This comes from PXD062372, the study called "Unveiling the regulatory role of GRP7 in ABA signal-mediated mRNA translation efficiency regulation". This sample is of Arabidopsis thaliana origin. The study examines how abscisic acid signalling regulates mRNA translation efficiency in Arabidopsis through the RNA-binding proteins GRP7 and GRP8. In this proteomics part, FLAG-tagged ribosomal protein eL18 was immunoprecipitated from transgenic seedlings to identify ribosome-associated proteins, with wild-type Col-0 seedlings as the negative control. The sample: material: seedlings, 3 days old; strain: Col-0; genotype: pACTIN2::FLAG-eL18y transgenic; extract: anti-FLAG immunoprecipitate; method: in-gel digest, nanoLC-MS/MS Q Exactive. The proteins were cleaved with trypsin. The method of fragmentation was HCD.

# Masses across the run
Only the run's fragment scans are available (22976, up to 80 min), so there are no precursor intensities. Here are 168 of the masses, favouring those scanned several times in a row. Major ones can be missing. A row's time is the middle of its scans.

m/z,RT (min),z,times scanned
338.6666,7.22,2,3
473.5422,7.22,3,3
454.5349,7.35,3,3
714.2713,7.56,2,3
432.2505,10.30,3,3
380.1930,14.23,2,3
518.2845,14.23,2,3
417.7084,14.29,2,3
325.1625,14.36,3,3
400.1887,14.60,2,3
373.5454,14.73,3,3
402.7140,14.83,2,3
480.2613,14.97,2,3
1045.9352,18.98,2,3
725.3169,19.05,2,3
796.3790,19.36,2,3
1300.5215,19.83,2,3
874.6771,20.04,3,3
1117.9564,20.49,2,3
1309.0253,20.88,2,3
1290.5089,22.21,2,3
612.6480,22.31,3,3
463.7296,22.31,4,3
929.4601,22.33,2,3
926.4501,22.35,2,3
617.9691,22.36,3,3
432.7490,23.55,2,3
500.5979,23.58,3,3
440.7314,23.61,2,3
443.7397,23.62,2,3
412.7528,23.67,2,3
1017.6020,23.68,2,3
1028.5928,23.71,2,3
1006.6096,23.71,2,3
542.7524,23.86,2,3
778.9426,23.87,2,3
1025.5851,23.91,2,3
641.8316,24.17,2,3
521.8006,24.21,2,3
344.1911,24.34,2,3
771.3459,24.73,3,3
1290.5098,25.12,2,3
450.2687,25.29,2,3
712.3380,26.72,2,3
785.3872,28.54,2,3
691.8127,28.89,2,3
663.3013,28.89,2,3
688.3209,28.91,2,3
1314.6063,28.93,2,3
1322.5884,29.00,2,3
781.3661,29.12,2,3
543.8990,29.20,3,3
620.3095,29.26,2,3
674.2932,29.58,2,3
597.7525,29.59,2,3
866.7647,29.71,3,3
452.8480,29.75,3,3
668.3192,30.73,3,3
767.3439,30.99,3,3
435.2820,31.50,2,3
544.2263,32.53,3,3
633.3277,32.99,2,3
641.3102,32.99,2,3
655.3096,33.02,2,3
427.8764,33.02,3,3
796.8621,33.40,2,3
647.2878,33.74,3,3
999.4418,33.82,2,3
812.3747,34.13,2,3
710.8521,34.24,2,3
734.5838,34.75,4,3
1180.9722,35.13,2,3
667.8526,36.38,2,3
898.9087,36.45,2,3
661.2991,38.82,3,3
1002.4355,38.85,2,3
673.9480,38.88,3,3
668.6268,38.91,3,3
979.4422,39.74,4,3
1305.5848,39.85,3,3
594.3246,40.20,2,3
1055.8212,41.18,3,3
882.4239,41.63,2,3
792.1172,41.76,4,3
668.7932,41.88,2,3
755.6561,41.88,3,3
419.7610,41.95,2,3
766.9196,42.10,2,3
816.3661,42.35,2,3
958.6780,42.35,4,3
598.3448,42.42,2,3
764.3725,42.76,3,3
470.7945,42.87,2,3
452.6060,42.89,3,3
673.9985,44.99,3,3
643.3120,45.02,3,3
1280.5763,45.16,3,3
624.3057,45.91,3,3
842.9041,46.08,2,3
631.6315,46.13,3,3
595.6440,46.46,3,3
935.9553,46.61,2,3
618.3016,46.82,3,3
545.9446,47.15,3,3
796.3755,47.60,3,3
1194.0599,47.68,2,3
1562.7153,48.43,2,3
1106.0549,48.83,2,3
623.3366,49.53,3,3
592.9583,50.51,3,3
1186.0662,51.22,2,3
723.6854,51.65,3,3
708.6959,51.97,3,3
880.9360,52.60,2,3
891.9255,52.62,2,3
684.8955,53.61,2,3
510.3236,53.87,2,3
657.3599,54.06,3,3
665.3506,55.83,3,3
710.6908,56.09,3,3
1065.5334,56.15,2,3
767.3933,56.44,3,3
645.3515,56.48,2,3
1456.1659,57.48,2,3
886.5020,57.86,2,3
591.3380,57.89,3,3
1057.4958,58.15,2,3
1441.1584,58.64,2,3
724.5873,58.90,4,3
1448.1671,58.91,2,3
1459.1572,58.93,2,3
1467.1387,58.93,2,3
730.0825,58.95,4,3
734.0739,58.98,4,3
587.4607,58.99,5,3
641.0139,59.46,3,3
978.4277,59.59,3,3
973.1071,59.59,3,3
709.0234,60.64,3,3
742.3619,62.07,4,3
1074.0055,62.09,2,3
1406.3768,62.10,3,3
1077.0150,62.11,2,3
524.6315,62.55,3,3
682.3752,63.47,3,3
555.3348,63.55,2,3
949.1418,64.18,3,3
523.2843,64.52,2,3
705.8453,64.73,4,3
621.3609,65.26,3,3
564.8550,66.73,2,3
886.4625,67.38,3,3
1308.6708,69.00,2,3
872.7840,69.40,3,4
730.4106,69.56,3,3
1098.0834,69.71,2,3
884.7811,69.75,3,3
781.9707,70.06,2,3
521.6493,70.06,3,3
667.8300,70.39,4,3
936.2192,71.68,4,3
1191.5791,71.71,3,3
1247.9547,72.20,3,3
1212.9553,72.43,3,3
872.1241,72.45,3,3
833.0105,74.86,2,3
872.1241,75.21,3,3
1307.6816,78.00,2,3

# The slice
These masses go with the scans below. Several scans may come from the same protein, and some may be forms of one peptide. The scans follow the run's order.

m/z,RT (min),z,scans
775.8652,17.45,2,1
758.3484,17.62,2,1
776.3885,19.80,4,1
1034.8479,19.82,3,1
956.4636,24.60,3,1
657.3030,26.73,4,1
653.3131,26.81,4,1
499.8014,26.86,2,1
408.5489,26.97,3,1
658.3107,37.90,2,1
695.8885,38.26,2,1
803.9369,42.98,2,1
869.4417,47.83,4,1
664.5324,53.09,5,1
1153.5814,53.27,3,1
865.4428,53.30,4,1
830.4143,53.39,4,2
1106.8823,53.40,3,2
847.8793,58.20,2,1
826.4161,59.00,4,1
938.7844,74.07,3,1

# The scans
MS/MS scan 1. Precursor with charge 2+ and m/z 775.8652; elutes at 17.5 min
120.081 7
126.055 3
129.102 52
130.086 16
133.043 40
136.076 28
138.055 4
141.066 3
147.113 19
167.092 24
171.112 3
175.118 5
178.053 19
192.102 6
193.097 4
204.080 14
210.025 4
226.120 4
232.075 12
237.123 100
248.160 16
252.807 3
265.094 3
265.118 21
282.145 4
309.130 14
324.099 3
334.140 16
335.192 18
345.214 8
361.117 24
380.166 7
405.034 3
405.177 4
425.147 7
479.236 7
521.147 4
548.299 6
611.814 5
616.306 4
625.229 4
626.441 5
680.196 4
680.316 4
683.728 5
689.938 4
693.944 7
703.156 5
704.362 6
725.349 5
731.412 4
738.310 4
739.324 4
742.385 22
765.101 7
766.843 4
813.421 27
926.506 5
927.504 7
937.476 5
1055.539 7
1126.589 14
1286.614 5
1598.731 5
Peptide call: TYC(cam)AEIAH(cam)NVSTK (90%)
Source protein: Large ribosomal subunit protein eL32z (RPL32A, P49211)
Identified fragments: a2 at 237.123; y1-H2O at 129.102; imm(C(cam)) at 133.043; imm(Y) at 136.076; y7 at 813.421; int C(cam)AE at 361.117; y6 at 742.385; b2 at 265.118; y1 at 147.113; y3 at 335.192; y2 at 248.160; y1-NH3 at 130.086; int H(cam)N at 309.130; int C(cam)A-CO at 204.080; y10 at 1126.589; int C(cam)A at 232.075; int AH(cam)NV at 479.236; b3 at 425.147; y9 at 1055.539; int AH(cam)N at 380.166; y5 at 548.299; y11 at 1286.614; y8 at 926.506; y12²⁺ at 725.349; b6 at 738.310; b5 at 625.229; int YC(cam) at 324.099

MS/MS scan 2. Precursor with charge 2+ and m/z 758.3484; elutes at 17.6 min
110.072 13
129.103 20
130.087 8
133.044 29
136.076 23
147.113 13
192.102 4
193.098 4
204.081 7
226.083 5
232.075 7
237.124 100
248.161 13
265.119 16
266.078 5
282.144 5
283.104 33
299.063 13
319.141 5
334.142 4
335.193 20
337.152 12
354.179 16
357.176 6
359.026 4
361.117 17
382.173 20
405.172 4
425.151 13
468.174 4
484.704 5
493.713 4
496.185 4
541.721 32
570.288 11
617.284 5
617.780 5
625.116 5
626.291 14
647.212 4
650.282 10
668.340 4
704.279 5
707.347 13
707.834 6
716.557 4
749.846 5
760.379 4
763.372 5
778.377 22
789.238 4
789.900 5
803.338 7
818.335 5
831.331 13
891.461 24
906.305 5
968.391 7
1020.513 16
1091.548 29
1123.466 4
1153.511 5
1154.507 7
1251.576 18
Peptide call: unknown

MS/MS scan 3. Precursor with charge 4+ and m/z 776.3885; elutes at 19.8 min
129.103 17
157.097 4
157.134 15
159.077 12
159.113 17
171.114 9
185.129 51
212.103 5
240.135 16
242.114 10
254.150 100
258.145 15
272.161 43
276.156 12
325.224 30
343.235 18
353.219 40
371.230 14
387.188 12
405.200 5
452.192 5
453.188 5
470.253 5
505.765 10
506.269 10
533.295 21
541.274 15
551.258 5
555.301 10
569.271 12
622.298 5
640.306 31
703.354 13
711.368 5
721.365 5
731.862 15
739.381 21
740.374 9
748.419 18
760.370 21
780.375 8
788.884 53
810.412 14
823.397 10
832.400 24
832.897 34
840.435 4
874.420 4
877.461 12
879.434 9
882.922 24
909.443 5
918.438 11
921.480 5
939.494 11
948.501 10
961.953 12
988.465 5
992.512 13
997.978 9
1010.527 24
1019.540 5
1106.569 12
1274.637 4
Peptide call: LASVPSGGGGGVAVASATSGGGGGGGASAAESKKEEK (99%)
Source protein: Large ribosomal subunit protein P2y (RPP2B, Q9SLF7)
Identified fragments: b3-H2O at 254.150; y18²⁺ at 788.884; b2 at 185.129; b3 at 272.161; b4-H2O at 353.219; y19²⁺ M+1 at 832.897; b13 at 1010.527; y20²⁺ at 882.922; y19²⁺ at 832.400; y4 at 533.295; y17²⁺ at 760.370; a4 at 343.235; y6 at 748.419; y1-H2O at 129.103; y2-H2O at 258.145; a2 at 157.134; y16²⁺ at 731.862; b4 at 371.230; y15²⁺ at 703.354; b13-H2O at 992.512; y2 at 276.156; int AS at 159.077; y10 at 1106.569; y7 at 877.461; y3-H2O at 387.188; y22²⁺ at 961.953; y21²⁺ at 918.438; b12 at 939.494; y19-H2O²⁺ at 823.397; y8 at 948.501; int PSG at 242.114; int VA at 171.114; y18-NH3²⁺ at 780.375; y9 at 1019.540; y23-H2O²⁺ at 988.465; y21-H2O²⁺ at 909.443; y3 at 405.200; b12-H2O at 921.480; y20-NH3²⁺ at 874.420; int GV at 157.097; b11 at 840.435

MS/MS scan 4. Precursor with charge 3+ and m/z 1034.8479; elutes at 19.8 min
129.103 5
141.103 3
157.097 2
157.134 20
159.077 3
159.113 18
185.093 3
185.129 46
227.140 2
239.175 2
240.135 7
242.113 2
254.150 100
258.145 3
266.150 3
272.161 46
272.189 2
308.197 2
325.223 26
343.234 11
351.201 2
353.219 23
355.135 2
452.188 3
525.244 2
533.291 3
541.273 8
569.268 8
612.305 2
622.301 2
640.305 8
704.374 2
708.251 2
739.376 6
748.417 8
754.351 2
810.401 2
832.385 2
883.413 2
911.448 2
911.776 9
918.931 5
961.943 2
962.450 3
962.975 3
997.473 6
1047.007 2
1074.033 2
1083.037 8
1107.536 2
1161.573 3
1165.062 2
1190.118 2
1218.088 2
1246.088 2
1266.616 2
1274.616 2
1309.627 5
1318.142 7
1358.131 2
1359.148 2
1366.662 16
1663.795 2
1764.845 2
The same neutral mass as scan 3, in a different charge state and at about the same time. Shared peaks include that scan's b2, b3, y4, y6, y19²⁺ and y22²⁺.
Peptide call: LASVPSGGGGGVAVASATSGGGGGGGASAAESKKEEK (90%)
Source protein: Large ribosomal subunit protein P2y (RPP2B, Q9SLF7)
Identified fragments: b3-H2O at 254.150; b2 at 185.129; b3 at 272.161; b4-H2O at 353.219; a2 at 157.134; y33²⁺ at 1366.662; y6 at 748.417; y32²⁺ at 1318.142; y23²⁺ at 997.473; y32-NH3²⁺ at 1309.627; y1-H2O at 129.103; y2-H2O at 258.145; y22²⁺ M+1 at 962.450; int AS at 159.077; int PS at 185.093; y4 at 533.291; int PSG at 242.113; y33-NH3²⁺ at 1358.131; y25-NH3²⁺ at 1074.033; y31²⁺ at 1274.616; y30²⁺ at 1246.088; y19 at 1663.795; y20 at 1764.845; y22²⁺ at 961.943; y24²⁺ at 1047.007; int GV at 157.097; y19²⁺ at 832.385

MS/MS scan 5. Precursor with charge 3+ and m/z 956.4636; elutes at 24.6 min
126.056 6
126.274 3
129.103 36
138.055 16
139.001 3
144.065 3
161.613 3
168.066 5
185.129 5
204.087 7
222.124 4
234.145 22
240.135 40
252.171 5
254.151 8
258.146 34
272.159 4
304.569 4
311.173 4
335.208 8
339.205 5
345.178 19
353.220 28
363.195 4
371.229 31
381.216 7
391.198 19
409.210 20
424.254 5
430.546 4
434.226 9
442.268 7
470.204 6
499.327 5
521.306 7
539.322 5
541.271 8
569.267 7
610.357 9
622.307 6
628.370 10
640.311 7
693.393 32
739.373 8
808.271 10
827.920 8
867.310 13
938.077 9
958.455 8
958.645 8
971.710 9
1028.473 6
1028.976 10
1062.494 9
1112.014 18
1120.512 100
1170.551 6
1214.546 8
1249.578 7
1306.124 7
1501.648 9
Peptide call: unassigned

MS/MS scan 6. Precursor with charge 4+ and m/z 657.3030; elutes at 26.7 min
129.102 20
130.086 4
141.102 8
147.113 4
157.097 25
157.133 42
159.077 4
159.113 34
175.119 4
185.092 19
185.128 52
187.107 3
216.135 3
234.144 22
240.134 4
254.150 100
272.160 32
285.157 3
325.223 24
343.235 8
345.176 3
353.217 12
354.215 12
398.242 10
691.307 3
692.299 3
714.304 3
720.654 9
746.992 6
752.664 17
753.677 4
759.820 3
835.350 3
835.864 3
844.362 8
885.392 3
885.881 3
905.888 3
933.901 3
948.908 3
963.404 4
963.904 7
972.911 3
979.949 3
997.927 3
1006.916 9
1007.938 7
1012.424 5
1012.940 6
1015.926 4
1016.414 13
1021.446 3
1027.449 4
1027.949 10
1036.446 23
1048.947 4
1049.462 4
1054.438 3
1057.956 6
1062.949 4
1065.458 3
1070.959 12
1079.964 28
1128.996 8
Peptide call: LASVPSGGGGGVAVASATSGGGGGGGASAAESK plus a calcium ion in place of two protons (+37.947 Da), site not determined (40%)
Source protein: Large ribosomal subunit protein P2y (RPP2B, Q9SLF7), if the peptide is right
Identified fragments: b3-H2O at 254.150; b2 at 185.128; a2 at 157.133; int SV-CO at 159.113; b3 at 272.160; y28²⁺ at 1079.964; int GV at 157.097; y27²⁺ at 1036.446; y2 at 234.144; y1-H2O at 129.102; int PS at 185.092; y28-H2O²⁺ at 1070.959; b4-H2O at 353.217; y21²⁺ at 844.362; y26²⁺ at 1007.938; int AS at 159.077; y1 at 147.113; y1-NH3 at 130.086; y27-H2O²⁺ at 1027.449; y2-H2O at 216.135; int SV at 187.107; int GGVA at 285.157; y21-H2O²⁺ at 835.350

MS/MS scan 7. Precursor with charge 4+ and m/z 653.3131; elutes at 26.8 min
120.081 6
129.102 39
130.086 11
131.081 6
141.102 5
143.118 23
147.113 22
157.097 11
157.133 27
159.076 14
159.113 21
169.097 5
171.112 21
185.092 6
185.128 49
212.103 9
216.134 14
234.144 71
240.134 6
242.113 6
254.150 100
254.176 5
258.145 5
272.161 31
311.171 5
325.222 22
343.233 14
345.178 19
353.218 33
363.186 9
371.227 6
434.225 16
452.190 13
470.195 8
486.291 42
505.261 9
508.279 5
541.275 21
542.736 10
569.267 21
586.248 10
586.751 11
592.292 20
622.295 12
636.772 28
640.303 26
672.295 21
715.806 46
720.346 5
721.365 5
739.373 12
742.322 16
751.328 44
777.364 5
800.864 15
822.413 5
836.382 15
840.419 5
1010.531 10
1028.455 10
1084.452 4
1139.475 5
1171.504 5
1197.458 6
Peptide call: no peptide assigned

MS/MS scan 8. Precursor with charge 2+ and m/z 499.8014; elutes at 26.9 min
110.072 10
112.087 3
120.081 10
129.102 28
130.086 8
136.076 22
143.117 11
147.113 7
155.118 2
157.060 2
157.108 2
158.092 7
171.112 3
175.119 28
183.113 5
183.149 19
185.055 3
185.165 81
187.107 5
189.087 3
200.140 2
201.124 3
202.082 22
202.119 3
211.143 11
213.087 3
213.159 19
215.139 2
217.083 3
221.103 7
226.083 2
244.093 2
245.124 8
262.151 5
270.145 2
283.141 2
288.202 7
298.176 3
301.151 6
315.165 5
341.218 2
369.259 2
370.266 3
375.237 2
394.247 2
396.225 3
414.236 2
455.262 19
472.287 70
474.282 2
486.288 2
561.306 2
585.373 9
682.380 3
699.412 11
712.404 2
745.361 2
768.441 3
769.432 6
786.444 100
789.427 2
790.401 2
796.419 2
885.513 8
Peptide call: IVSNIPISR (99%)
Source protein: Ribose-phosphate pyrophosphokinase 4 (PRS4, Q680A5)
Identified fragments: y7 at 786.444; a2 at 185.165; y4 at 472.287; y1 at 175.119; int SN at 202.082; b2 at 213.159; y4-NH3 at 455.262; int IP-CO at 183.149; int IP at 211.143; y6 at 699.412; y5 at 585.373; y2-NH3 at 245.124; y8 at 885.513; y1-NH3 at 158.092; int VSN at 301.151; int IS-H2O at 183.113; y2 at 262.151; int SNI at 315.165; int VS at 187.107; y7-H2O at 768.441; y6-NH3 at 682.380; imm(R-NH3) at 112.087; int PIS at 298.176; b4-H2O at 396.225; int IS at 201.124; y1-H2O at 157.108; b4 at 414.236; y3 at 375.237; int VSN-H2O at 283.141

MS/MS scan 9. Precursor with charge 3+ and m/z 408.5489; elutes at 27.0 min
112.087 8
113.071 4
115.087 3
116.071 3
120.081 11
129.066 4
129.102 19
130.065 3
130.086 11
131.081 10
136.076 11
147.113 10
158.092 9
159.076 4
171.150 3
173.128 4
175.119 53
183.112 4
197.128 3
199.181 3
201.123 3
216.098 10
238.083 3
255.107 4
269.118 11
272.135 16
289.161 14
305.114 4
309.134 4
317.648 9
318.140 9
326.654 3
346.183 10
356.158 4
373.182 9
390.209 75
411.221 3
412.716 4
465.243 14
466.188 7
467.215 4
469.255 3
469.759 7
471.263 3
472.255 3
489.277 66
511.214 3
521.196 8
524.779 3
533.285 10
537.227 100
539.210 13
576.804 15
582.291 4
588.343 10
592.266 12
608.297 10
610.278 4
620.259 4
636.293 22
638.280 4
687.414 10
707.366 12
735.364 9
Peptide call: ASQLDVVVTNR + a sodium ion in place of a proton (+21.982 Da) (site open) (90%)
Source protein: Large ribosomal subunit protein eL32z (RPL32A, P49211)
Identified fragments: b5 at 537.227; y3 at 390.209; y4 at 489.277; y1 at 175.119; b6 at 636.293; y2-NH3 at 272.135; y10²⁺ at 576.804; y2 at 289.161; a7 at 707.366; int SQ at 216.098; y5 at 588.343; y6 at 687.414; a6 at 608.297; a2 at 131.081; y9²⁺ at 533.285; b7 at 735.364; y3-NH3 at 373.182; y1-NH3 at 158.092; imm(R-NH3) at 112.087; int SQLD(na) at 466.188; int VT-CO at 173.128; y7²⁺ at 412.716; b2 at 159.076; int VT-H2O at 183.112; y4-H2O at 471.263; int VT at 201.123; y9-NH3²⁺ at 524.779; y8²⁺ at 469.255; y4-NH3 at 472.255

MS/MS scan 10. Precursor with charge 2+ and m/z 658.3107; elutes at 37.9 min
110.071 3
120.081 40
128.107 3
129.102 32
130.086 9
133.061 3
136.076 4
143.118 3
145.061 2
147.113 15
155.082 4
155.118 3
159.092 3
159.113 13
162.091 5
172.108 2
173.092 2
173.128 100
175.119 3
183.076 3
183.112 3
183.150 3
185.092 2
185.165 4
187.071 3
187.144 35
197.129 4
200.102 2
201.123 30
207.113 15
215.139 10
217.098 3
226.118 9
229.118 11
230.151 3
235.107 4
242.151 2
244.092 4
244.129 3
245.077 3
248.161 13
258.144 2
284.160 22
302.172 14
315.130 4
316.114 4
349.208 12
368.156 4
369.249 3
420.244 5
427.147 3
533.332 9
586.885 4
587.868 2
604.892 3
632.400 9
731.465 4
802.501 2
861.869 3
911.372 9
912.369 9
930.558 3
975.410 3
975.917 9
Peptide call: no reliable match
Seems to contain ions of: TVTIQAADKDQAVVLATTK, 3+, precursor 658.37. Ions: y1 at 147.113; b2 at 201.123; y2 at 248.161; b3 at 302.172; y3 at 349.208; y4 at 420.244; y5 at 533.332; y6 at 632.400; y7 at 731.465; y8 at 802.501; y9 at 930.558

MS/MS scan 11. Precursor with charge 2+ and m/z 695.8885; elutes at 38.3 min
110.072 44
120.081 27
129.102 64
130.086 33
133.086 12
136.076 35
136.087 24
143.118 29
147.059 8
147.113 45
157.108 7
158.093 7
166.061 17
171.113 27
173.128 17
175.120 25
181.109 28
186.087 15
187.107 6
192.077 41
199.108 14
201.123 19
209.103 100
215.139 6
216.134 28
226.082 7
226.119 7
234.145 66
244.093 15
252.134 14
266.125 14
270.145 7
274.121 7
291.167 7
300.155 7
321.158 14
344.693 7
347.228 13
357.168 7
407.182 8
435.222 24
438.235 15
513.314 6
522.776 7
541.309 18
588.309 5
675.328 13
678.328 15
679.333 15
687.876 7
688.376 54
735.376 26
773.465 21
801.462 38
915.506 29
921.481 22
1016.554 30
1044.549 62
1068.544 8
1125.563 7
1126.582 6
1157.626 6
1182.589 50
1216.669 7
Peptide call: RPSSLFINELSK (99%)
Source protein: Methylesterase 2 (MES2, O80476)
Identified fragments: y2 at 234.145; y1-H2O at 129.102; b9 at 1044.549; b6 at 688.376; y1 at 147.113; b7 at 801.462; y1-NH3 at 130.086; a9 at 1016.554; b8 at 915.506; y2-H2O at 216.134; imm(F) at 120.081; int SSLF at 435.222; a7 at 773.465; b5 at 541.309; y3 at 347.228; b9²⁺ at 522.776; b6²⁺ at 344.693; a5 at 513.314; b10 at 1157.626

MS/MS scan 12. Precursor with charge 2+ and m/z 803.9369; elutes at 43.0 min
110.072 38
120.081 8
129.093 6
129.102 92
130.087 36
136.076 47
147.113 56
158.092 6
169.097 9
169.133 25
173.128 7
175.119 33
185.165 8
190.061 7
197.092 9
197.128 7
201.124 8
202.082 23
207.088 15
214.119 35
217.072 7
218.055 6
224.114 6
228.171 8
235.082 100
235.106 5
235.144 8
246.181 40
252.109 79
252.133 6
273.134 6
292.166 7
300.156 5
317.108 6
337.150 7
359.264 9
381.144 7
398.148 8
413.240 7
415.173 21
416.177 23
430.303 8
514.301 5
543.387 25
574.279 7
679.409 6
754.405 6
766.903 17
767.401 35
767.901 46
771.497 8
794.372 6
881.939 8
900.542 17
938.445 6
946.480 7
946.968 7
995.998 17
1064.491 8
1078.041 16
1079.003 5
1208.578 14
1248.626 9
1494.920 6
Peptide call: VNSDYKELDIAIVK (99%)
Source protein: Putative clathrin assembly protein At5g35200 (At5g35200, Q9LHS0)
Identified fragments: y1-H2O at 129.102; y1 at 147.113; imm(Y) at 136.076; y2 at 246.181; y1-NH3 at 130.087; b2 at 214.119; y5 at 543.387; b4 at 416.177; y8 at 900.542; y3 at 359.264; b2-NH3 at 197.092; y7 at 771.497; y4 at 430.303; y2-H2O at 228.171; b9 at 1064.491; int LDIA at 413.240; int NSD at 317.108; y13²⁺ at 754.405; int DIA at 300.156

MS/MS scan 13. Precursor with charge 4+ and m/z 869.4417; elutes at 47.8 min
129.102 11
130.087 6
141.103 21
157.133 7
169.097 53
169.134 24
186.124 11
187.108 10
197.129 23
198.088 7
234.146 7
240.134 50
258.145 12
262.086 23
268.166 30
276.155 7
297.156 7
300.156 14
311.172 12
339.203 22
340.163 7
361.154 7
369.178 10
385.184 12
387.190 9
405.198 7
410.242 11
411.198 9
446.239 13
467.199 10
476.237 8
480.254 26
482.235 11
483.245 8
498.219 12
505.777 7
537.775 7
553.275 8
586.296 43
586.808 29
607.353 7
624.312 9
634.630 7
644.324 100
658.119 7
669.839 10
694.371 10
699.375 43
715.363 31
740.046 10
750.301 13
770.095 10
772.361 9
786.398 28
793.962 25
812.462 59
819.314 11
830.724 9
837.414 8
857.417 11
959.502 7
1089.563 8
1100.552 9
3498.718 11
Peptide call: RNVTDLIM(ox)NVGAGGGGGAPVAAAAPAAGGGAAAAPAAEEK (90%)
Source protein: Large ribosomal subunit protein P1w (RPP1A, Q8LCW9)
Identified fragments: y6 at 644.324; b7 at 812.462; int AP at 169.097; int AAP at 240.134; b5 at 586.296; b6 at 699.375; y7 at 715.363; int APV at 268.166; b10²⁺ at 586.808; y8 at 786.398; b8²⁺ at 480.254; int PV-CO at 169.134; int PV at 197.129; int M(ox)N at 262.086; int APVA at 339.203; int AP-CO at 141.103; int PAAEE at 498.219; y2-H2O at 258.145; int AAAP at 311.172; y8-NH3²⁺ at 385.184; int PVAAA at 410.242; y1-H2O at 129.102; y16²⁺ at 669.839; int PAAE at 369.178; int PAAGGG at 411.198; y3-H2O at 387.190; y4 at 476.237; b8 at 959.502; int PAAG at 297.156; y3 at 405.198; y2 at 276.155; int M(ox)NV at 361.154; y1-NH3 at 130.087

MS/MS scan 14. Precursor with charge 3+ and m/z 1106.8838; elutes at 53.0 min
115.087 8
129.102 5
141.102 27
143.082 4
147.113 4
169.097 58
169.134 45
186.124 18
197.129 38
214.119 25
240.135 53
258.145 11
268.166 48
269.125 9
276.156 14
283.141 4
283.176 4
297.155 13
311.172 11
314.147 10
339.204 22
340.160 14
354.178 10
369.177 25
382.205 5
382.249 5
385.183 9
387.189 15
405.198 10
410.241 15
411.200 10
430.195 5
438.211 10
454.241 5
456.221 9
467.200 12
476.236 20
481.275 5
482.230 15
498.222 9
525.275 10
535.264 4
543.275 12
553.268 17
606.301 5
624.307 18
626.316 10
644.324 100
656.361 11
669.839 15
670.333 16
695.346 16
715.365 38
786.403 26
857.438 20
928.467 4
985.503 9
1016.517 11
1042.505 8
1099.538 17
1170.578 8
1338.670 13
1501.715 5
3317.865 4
Compared with scan 13, this peptide measures about 156.11 Da lighter. Shared peaks include that scan's y2, y3, y4, y6, y7, y8 and y16²⁺. Shifted by that mass: that scan's b5 to 430.195 (b4 here), b6 to 543.275 (b5 here), b7 to 656.361 (b6 here).
Peptide call: NVTDLIM(ox)NVGAGGGGGAPVAAAAPAAGGGAAAAPAAEEK (99%)
Source protein: Large ribosomal subunit protein P1w (RPP1A, Q8LCW9)
Identified fragments: y6 at 644.324; int AP at 169.097; int AAP at 240.135; int APV at 268.166; int PV-CO at 169.134; y7 at 715.365; int PV at 197.129; int AP-CO at 141.102; y8 at 786.403; int PAAE at 369.177; b2 at 214.119; int APVA at 339.204; y9 at 857.438; y4 at 476.236; a2 at 186.124; y13 at 1099.538; y16²⁺ at 669.839; int PVAAA at 410.241; y3-H2O at 387.189; y2 at 276.156; b3-H2O at 297.155; y16 at 1338.670; b5 at 543.275; b9 at 1016.517; b6 at 656.361; int AAAP at 311.172; y2-H2O at 258.145; y3 at 405.198; b5-H2O at 525.275; y6-H2O at 626.316; int PAAGGG at 411.200; int PAAGG at 354.178; int PAAEE at 498.222; y10-NH3²⁺ at 456.221; y11 at 985.503; int AA-CO at 115.087; y12 at 1042.505; y14 at 1170.578; y1-H2O at 129.102; b4 at 430.195; int PVAAAA at 481.275; y10 at 928.467; int AA at 143.082; y1 at 147.113; int GGAP at 283.141

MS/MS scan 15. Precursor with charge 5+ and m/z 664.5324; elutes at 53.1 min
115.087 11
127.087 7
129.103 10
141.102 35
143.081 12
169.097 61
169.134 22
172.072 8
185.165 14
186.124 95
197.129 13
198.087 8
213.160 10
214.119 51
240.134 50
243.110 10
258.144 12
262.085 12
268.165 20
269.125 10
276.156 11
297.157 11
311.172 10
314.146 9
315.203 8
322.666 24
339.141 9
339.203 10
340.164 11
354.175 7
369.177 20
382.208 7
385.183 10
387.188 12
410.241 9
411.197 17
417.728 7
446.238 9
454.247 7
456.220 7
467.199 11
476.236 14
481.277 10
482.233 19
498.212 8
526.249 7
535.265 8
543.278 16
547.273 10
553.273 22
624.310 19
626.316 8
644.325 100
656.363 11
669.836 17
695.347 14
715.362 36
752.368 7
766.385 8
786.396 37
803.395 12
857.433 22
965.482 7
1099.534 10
Same neutral mass as scan 14, in a different charge state and at about the same time. Recurring here: scan 14's y2, y4, y6, y7, y8, y9, y13 and y16²⁺.
Peptide call: NVTDLIM(ox)NVGAGGGGGAPVAAAAPAAGGGAAAAPAAEEK (90%)
Source protein: Large ribosomal subunit protein P1w (RPP1A, Q8LCW9)
Identified fragments: y6 at 644.325; a2 at 186.124; int AP at 169.097; b2 at 214.119; int AAP at 240.134; y8 at 786.396; y7 at 715.362; int AP-CO at 141.102; y6²⁺ at 322.666; y9 at 857.433; int PV-CO at 169.134; int APV at 268.165; int PAAE at 369.177; int PAAGGG at 411.197; y16²⁺ at 669.836; b5 at 543.278; y4 at 476.236; int PV at 197.129; b7 at 803.395; int AA at 143.081; y3-H2O at 387.188; int M(ox)N at 262.085; y2-H2O at 258.144; y2 at 276.156; b3-H2O at 297.157; b6 at 656.363; int AA-CO at 115.087; int APVA at 339.203; y1-H2O at 129.103; y13 at 1099.534; int PVAAAA at 481.277; int GAGG at 243.110; int AAAP at 311.172; y5 at 547.273; int PVAAA at 410.241; y6-H2O at 626.316; int GGG at 172.072; y24-NH3²⁺ at 965.482; b5-NH3 at 526.249; int PAAGG at 354.175

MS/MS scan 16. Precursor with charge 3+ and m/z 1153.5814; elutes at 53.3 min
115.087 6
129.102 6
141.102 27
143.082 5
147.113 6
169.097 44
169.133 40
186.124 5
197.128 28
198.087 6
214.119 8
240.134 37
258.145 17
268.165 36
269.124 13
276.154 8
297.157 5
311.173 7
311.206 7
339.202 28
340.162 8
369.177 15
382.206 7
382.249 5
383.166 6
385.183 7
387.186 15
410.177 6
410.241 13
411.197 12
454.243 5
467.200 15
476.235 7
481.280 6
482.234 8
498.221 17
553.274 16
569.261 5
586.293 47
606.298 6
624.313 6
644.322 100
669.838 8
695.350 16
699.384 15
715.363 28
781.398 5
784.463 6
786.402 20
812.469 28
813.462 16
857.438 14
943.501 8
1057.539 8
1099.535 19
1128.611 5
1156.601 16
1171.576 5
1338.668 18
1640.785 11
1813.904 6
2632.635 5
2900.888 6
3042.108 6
Against scan 13, the neutral mass is about 16.02 Da lighter. Shared peaks include scan 13's b6, b7, y2, y4, y6, y7, y8 and y16²⁺. Shifted by that mass: scan 13's b8 to 943.501.
Peptide call: RNVTDLIMNVGAGGGGGAPVAAAAPAAGGGAAAAPAAEEK (90%)
Source protein: Large ribosomal subunit protein P1w (RPP1A, Q8LCW9)
Identified fragments: y6 at 644.322; b5 at 586.293; int AP at 169.097; int PV-CO at 169.133; int AAP at 240.134; int APV at 268.165; int PV at 197.128; y7 at 715.363; b7 at 812.469; int APVA at 339.202; int AP-CO at 141.102; y8 at 786.402; y13 at 1099.535; y16 at 1338.668; int PAAEE at 498.221; y2-H2O at 258.145; b10 at 1156.601; int PAAE at 369.177; y3-H2O at 387.186; b6 at 699.384; y9 at 857.438; int PVAAA at 410.241; int PAAGGG at 411.197; b18 at 1640.785; y2 at 276.154; b8 at 943.501; int NV at 214.119; y16²⁺ at 669.838; b9 at 1057.539; y4 at 476.235; int AAAP at 311.173; y8-NH3²⁺ at 385.183; y1 at 147.113; int AA-CO at 115.087; y1-H2O at 129.102; a7 at 784.463; int PVAAAA at 481.280; int NV-CO at 186.124; b5-NH3 at 569.261; int AA at 143.082; a10 at 1128.611; int PAAG at 297.157; b4-NH3 at 454.243

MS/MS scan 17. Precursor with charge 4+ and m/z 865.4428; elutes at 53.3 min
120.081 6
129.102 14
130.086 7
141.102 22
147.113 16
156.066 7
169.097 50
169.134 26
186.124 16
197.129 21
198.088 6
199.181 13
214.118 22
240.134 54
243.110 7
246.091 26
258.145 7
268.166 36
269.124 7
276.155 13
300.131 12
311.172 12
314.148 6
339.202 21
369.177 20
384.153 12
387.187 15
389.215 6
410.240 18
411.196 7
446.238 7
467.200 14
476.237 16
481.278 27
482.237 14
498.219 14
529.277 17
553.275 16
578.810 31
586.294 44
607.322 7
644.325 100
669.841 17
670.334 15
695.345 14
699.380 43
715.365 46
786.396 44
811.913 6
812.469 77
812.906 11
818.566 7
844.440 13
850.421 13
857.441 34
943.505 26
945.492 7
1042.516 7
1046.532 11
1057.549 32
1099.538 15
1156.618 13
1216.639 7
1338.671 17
The same neutral mass as scan 16, at another charge and at about the same time. The peaks in common include scan 16's y4, y6, y7, y8, y9, y13, y16 and y16²⁺.
Peptide call: RNVTDLIMNVGAGGGGGAPVAAAAPAAGGGAAAAPAAEEK (90%)
Source protein: Large ribosomal subunit protein P1w (RPP1A, Q8LCW9)
Identified fragments: y6 at 644.325; b7 at 812.469; int AAP at 240.134; int AP at 169.097; y7 at 715.365; y8 at 786.396; b5 at 586.294; b6 at 699.380; int APV at 268.166; y9 at 857.441; b9 at 1057.549; b10²⁺ at 578.810; int PVAAAA at 481.278; int PV-CO at 169.134; int MN at 246.091; b8 at 943.505; int NV at 214.118; int AP-CO at 141.102; int APVA at 339.202; int PV at 197.129; int PAAE at 369.177; int PVAAA at 410.240; y16²⁺ at 669.841; y16 at 1338.671; b9²⁺ at 529.277; int NV-CO at 186.124; y4 at 476.237; y1 at 147.113; y3-H2O at 387.187; y13 at 1099.538; y1-H2O at 129.102; int PAAEE at 498.219; y2 at 276.155; b10 at 1156.618; int AAAP at 311.172; y12 at 1042.516; y1-NH3 at 130.086; b11²⁺ at 607.322; y2-H2O at 258.145; y23²⁺ at 945.492; int GAGG at 243.110; y6-NH3²⁺ at 314.148; y20²⁺ at 811.913

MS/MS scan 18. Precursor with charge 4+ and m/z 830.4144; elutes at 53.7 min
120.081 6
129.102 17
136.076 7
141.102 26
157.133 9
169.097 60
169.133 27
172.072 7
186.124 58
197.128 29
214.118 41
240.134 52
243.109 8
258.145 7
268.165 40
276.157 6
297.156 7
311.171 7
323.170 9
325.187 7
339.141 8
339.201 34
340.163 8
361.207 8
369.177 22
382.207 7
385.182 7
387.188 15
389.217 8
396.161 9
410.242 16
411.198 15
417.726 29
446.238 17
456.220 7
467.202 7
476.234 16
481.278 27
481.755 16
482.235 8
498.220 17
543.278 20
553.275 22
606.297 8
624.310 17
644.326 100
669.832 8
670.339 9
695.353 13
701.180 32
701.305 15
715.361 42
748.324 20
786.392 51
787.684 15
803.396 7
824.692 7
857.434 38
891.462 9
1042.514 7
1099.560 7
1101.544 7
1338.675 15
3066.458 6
The same neutral mass as scan 14, in a different charge state. The peaks in common include scan 14's y4, y6, y7, y8, y9, y12, y16 and y16²⁺.
Peptide call: NVTDLIM(ox)NVGAGGGGGAPVAAAAPAAGGGAAAAPAAEEK (90%)
Source protein: Large ribosomal subunit protein P1w (RPP1A, Q8LCW9)
Identified fragments: y6 at 644.326; a2 at 186.124; int AAP at 240.134; y8 at 786.392; y7 at 715.361; b2 at 214.118; int APV at 268.165; y9 at 857.434; int APVA at 339.201; int PVAAAA at 481.278; int PAAE at 369.177; b5 at 543.278; int PAAEE at 498.220; y1-H2O at 129.102; int PVAAA at 410.242; y4 at 476.234; int PAAGGG at 411.198; y3-H2O at 387.188; y16 at 1338.675; y16²⁺ M+1 at 670.339; y16²⁺ at 669.832; int GAGG at 243.109; y10-NH3²⁺ at 456.220; int AAAP at 311.171; int GGG at 172.072; b7 at 803.396; b3-H2O at 297.156; int GAPV at 325.187; y2-H2O at 258.145; y12 at 1042.514; y2 at 276.157

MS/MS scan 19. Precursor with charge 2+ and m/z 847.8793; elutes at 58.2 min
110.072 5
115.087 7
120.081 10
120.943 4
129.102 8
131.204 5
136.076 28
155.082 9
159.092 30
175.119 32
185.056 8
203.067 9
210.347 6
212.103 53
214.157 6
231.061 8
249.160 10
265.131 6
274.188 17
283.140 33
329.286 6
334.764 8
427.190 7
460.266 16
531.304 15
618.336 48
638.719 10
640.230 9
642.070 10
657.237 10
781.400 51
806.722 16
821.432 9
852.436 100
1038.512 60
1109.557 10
Peptide call: DDSGPNAWAYSAWVR (99%)
Source protein: Putative clathrin assembly protein At5g35200 (At5g35200, Q9LHS0)
Identified fragments: y7 at 852.436; y8 at 1038.512; int PN at 212.103; y6 at 781.400; y5 at 618.336; int PNA at 283.140; y1 at 175.119; imm(W) at 159.092; imm(Y) at 136.076; y2 at 274.188; y3 at 460.266; y4 at 531.304; y9 at 1109.557; a2 at 203.067; int GP at 155.082; b2 at 231.061

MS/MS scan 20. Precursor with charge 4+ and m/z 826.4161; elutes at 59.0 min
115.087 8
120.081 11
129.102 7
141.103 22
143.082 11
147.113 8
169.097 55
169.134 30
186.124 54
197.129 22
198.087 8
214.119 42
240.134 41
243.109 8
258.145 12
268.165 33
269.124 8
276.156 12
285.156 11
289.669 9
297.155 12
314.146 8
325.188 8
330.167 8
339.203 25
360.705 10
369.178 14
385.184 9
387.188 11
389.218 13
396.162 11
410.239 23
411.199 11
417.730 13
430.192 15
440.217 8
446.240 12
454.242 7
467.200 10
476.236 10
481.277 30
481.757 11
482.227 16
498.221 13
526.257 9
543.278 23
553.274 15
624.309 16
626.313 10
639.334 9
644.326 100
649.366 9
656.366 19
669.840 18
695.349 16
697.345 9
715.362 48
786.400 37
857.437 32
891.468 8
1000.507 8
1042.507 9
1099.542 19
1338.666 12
Against scan 15, the neutral mass is about 15.99 Da lighter. Recurring here: scan 15's y2, y4, y6, y7, y8, y9, y13 and y16²⁺.
Peptide call: NVTDLIMNVGAGGGGGAPVAAAAPAAGGGAAAAPAAEEK (90%)
Source protein: Large ribosomal subunit protein P1w (RPP1A, Q8LCW9)
Identified fragments: y6 at 644.326; int AP at 169.097; a2 at 186.124; y7 at 715.362; b2 at 214.119; int AAP at 240.134; y8 at 786.400; int APV at 268.165; y9 at 857.437; int PV-CO at 169.134; int PVAAAA at 481.277; int APVA at 339.203; b5 at 543.278; int PVAAA at 410.239; int AP-CO at 141.103; int PV at 197.129; b6 at 656.366; y13 at 1099.542; y16²⁺ at 669.840; b4 at 430.192; int PAAE at 369.178; int PAAEE at 498.221; y2-H2O at 258.145; y2 at 276.156; b3-H2O at 297.155; y16 at 1338.666; int PAAGGG at 411.199; int AA at 143.082; y3-H2O at 387.188; int VGAG at 285.156; y4 at 476.236; y6-H2O at 626.313; y7-H2O at 697.345; b6-NH3 at 639.334; int TDL at 330.167; int GAGG at 243.109; int GAPV at 325.188; b9 at 1000.507; int AA-CO at 115.087; y1 at 147.113; y1-H2O at 129.102

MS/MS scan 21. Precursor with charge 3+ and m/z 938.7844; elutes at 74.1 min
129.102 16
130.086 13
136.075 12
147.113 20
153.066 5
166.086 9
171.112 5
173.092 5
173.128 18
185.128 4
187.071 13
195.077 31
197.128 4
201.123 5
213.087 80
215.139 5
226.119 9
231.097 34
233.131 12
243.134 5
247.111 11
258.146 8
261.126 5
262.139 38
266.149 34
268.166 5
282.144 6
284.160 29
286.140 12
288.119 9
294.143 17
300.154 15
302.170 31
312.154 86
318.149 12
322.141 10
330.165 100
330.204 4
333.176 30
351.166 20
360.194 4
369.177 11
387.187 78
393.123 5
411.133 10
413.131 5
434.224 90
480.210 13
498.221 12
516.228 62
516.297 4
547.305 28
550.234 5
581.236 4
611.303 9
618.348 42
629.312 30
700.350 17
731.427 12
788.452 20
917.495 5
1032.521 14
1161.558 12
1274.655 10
Peptide call: (ac)-STVGELAC(cam)SYAVM(ox)ILEDEGIAITADK (99%)
Source protein: Large ribosomal subunit protein P1w (RPP1A, Q8LCW9) (or a close relative)
Identified fragments: b3 at 330.165; y4 at 434.224; b3-H2O at 312.154; b2-H2O at 213.087; b4 at 387.187; b5 at 516.228; y6 at 618.348; y2 at 262.139; b2 at 231.097; a3 at 302.170; b6 at 629.312; y3 at 333.176; y5 at 547.305; y1 at 147.113; y8 at 788.452; int TV-CO at 173.128; b7 at 700.350; y1-H2O at 129.102; int GEL at 300.154; y10 at 1032.521; y1-NH3 at 130.086; int GE at 187.071; y11 at 1161.558; int AVM(ox) at 318.149; int VGE at 286.140; imm(Y) at 136.075; int M(ox)I-CO at 233.131; y7 at 731.427; b5-H2O at 498.221; b4-H2O at 369.177; int VM(ox) at 247.111; int C(cam)SY at 411.133; int SYA at 322.141; y12 at 1274.655; b6-H2O at 611.303; int TAD at 288.119; int TVG at 258.146; int GEL-H2O at 282.144; int TV at 201.123; int AV at 171.112; y9 at 917.495; int M(ox)I at 261.126; int TA at 173.092; int EL at 243.134; int IT at 215.139; int C(cam)SY-H2O at 393.123; int VM(ox)I at 360.194; int LA at 185.128; int IT-H2O at 197.128

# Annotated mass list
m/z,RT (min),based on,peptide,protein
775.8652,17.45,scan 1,TYC(cam)AEIAH(cam)NVSTK,RPL32A
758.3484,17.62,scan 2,unknown,-
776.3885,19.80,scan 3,LASVPSGGGGGVAVASATSGGGGGGGASAAESKKEEK,RPP2B
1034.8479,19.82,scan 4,LASVPSGGGGGVAVASATSGGGGGGGASAAESKKEEK,RPP2B
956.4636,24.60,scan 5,unknown,-
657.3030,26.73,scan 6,LASVPSGGGGGVAVASATSGGGGGGGASAAESK with a calcium ion in place of two protons (+37.947 Da) (unlocalised) (only a guess),"RPP2B, if the peptide is right"
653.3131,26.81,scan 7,unknown,-
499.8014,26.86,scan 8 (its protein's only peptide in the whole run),IVSNIPISR,PRS4 (rests on one peptide)
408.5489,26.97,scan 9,"ASQLDVVVTNR, carrying a sodium ion in place of a proton (+21.982 Da) at an undetermined site",RPL32A
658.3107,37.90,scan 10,unknown,-
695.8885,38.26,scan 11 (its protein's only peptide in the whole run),RPSSLFINELSK,MES2 (rests on one peptide)
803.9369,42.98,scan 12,VNSDYKELDIAIVK,At5g35200
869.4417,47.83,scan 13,RNVTDLIM(ox)NVGAGGGGGAPVAAAAPAAGGGAAAAPAAEEK,RPP1A
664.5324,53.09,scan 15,NVTDLIM(ox)NVGAGGGGGAPVAAAAPAAGGGAAAAPAAEEK,RPP1A
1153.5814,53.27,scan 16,RNVTDLIMNVGAGGGGGAPVAAAAPAAGGGAAAAPAAEEK,RPP1A
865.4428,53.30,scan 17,RNVTDLIMNVGAGGGGGAPVAAAAPAAGGGAAAAPAAEEK,RPP1A
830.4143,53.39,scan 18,NVTDLIM(ox)NVGAGGGGGAPVAAAAPAAGGGAAAAPAAEEK,RPP1A
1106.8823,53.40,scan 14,NVTDLIM(ox)NVGAGGGGGAPVAAAAPAAGGGAAAAPAAEEK,RPP1A
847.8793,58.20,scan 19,DDSGPNAWAYSAWVR,At5g35200
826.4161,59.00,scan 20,NVTDLIMNVGAGGGGGAPVAAAAPAAGGGAAAAPAAEEK,RPP1A
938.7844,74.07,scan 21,(ac)-STVGELAC(cam)SYAVM(ox)ILEDEGIAITADK,RPP1A (or a close relative)

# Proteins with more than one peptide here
- Scans 1 and 9: 2 peptides of Large ribosomal subunit protein eL32z (RPL32A, P49211). These scans cover residues 92-104 and 113-123 of its 133 residues.
- Scans 12 and 19: 2 peptides of Putative clathrin assembly protein At5g35200 (At5g35200, Q9LHS0). These scans cover residues 29-42 and 132-146 of its 544 residues.
- Scans 13, 14, 15, 16, 17, 18, 20 and 21: 3 peptides of Large ribosomal subunit protein P1w (RPP1A, Q8LCW9). These scans cover residues 2-27 and 54-93 of its 112 residues. 1 of the peptides could also come from a close relative.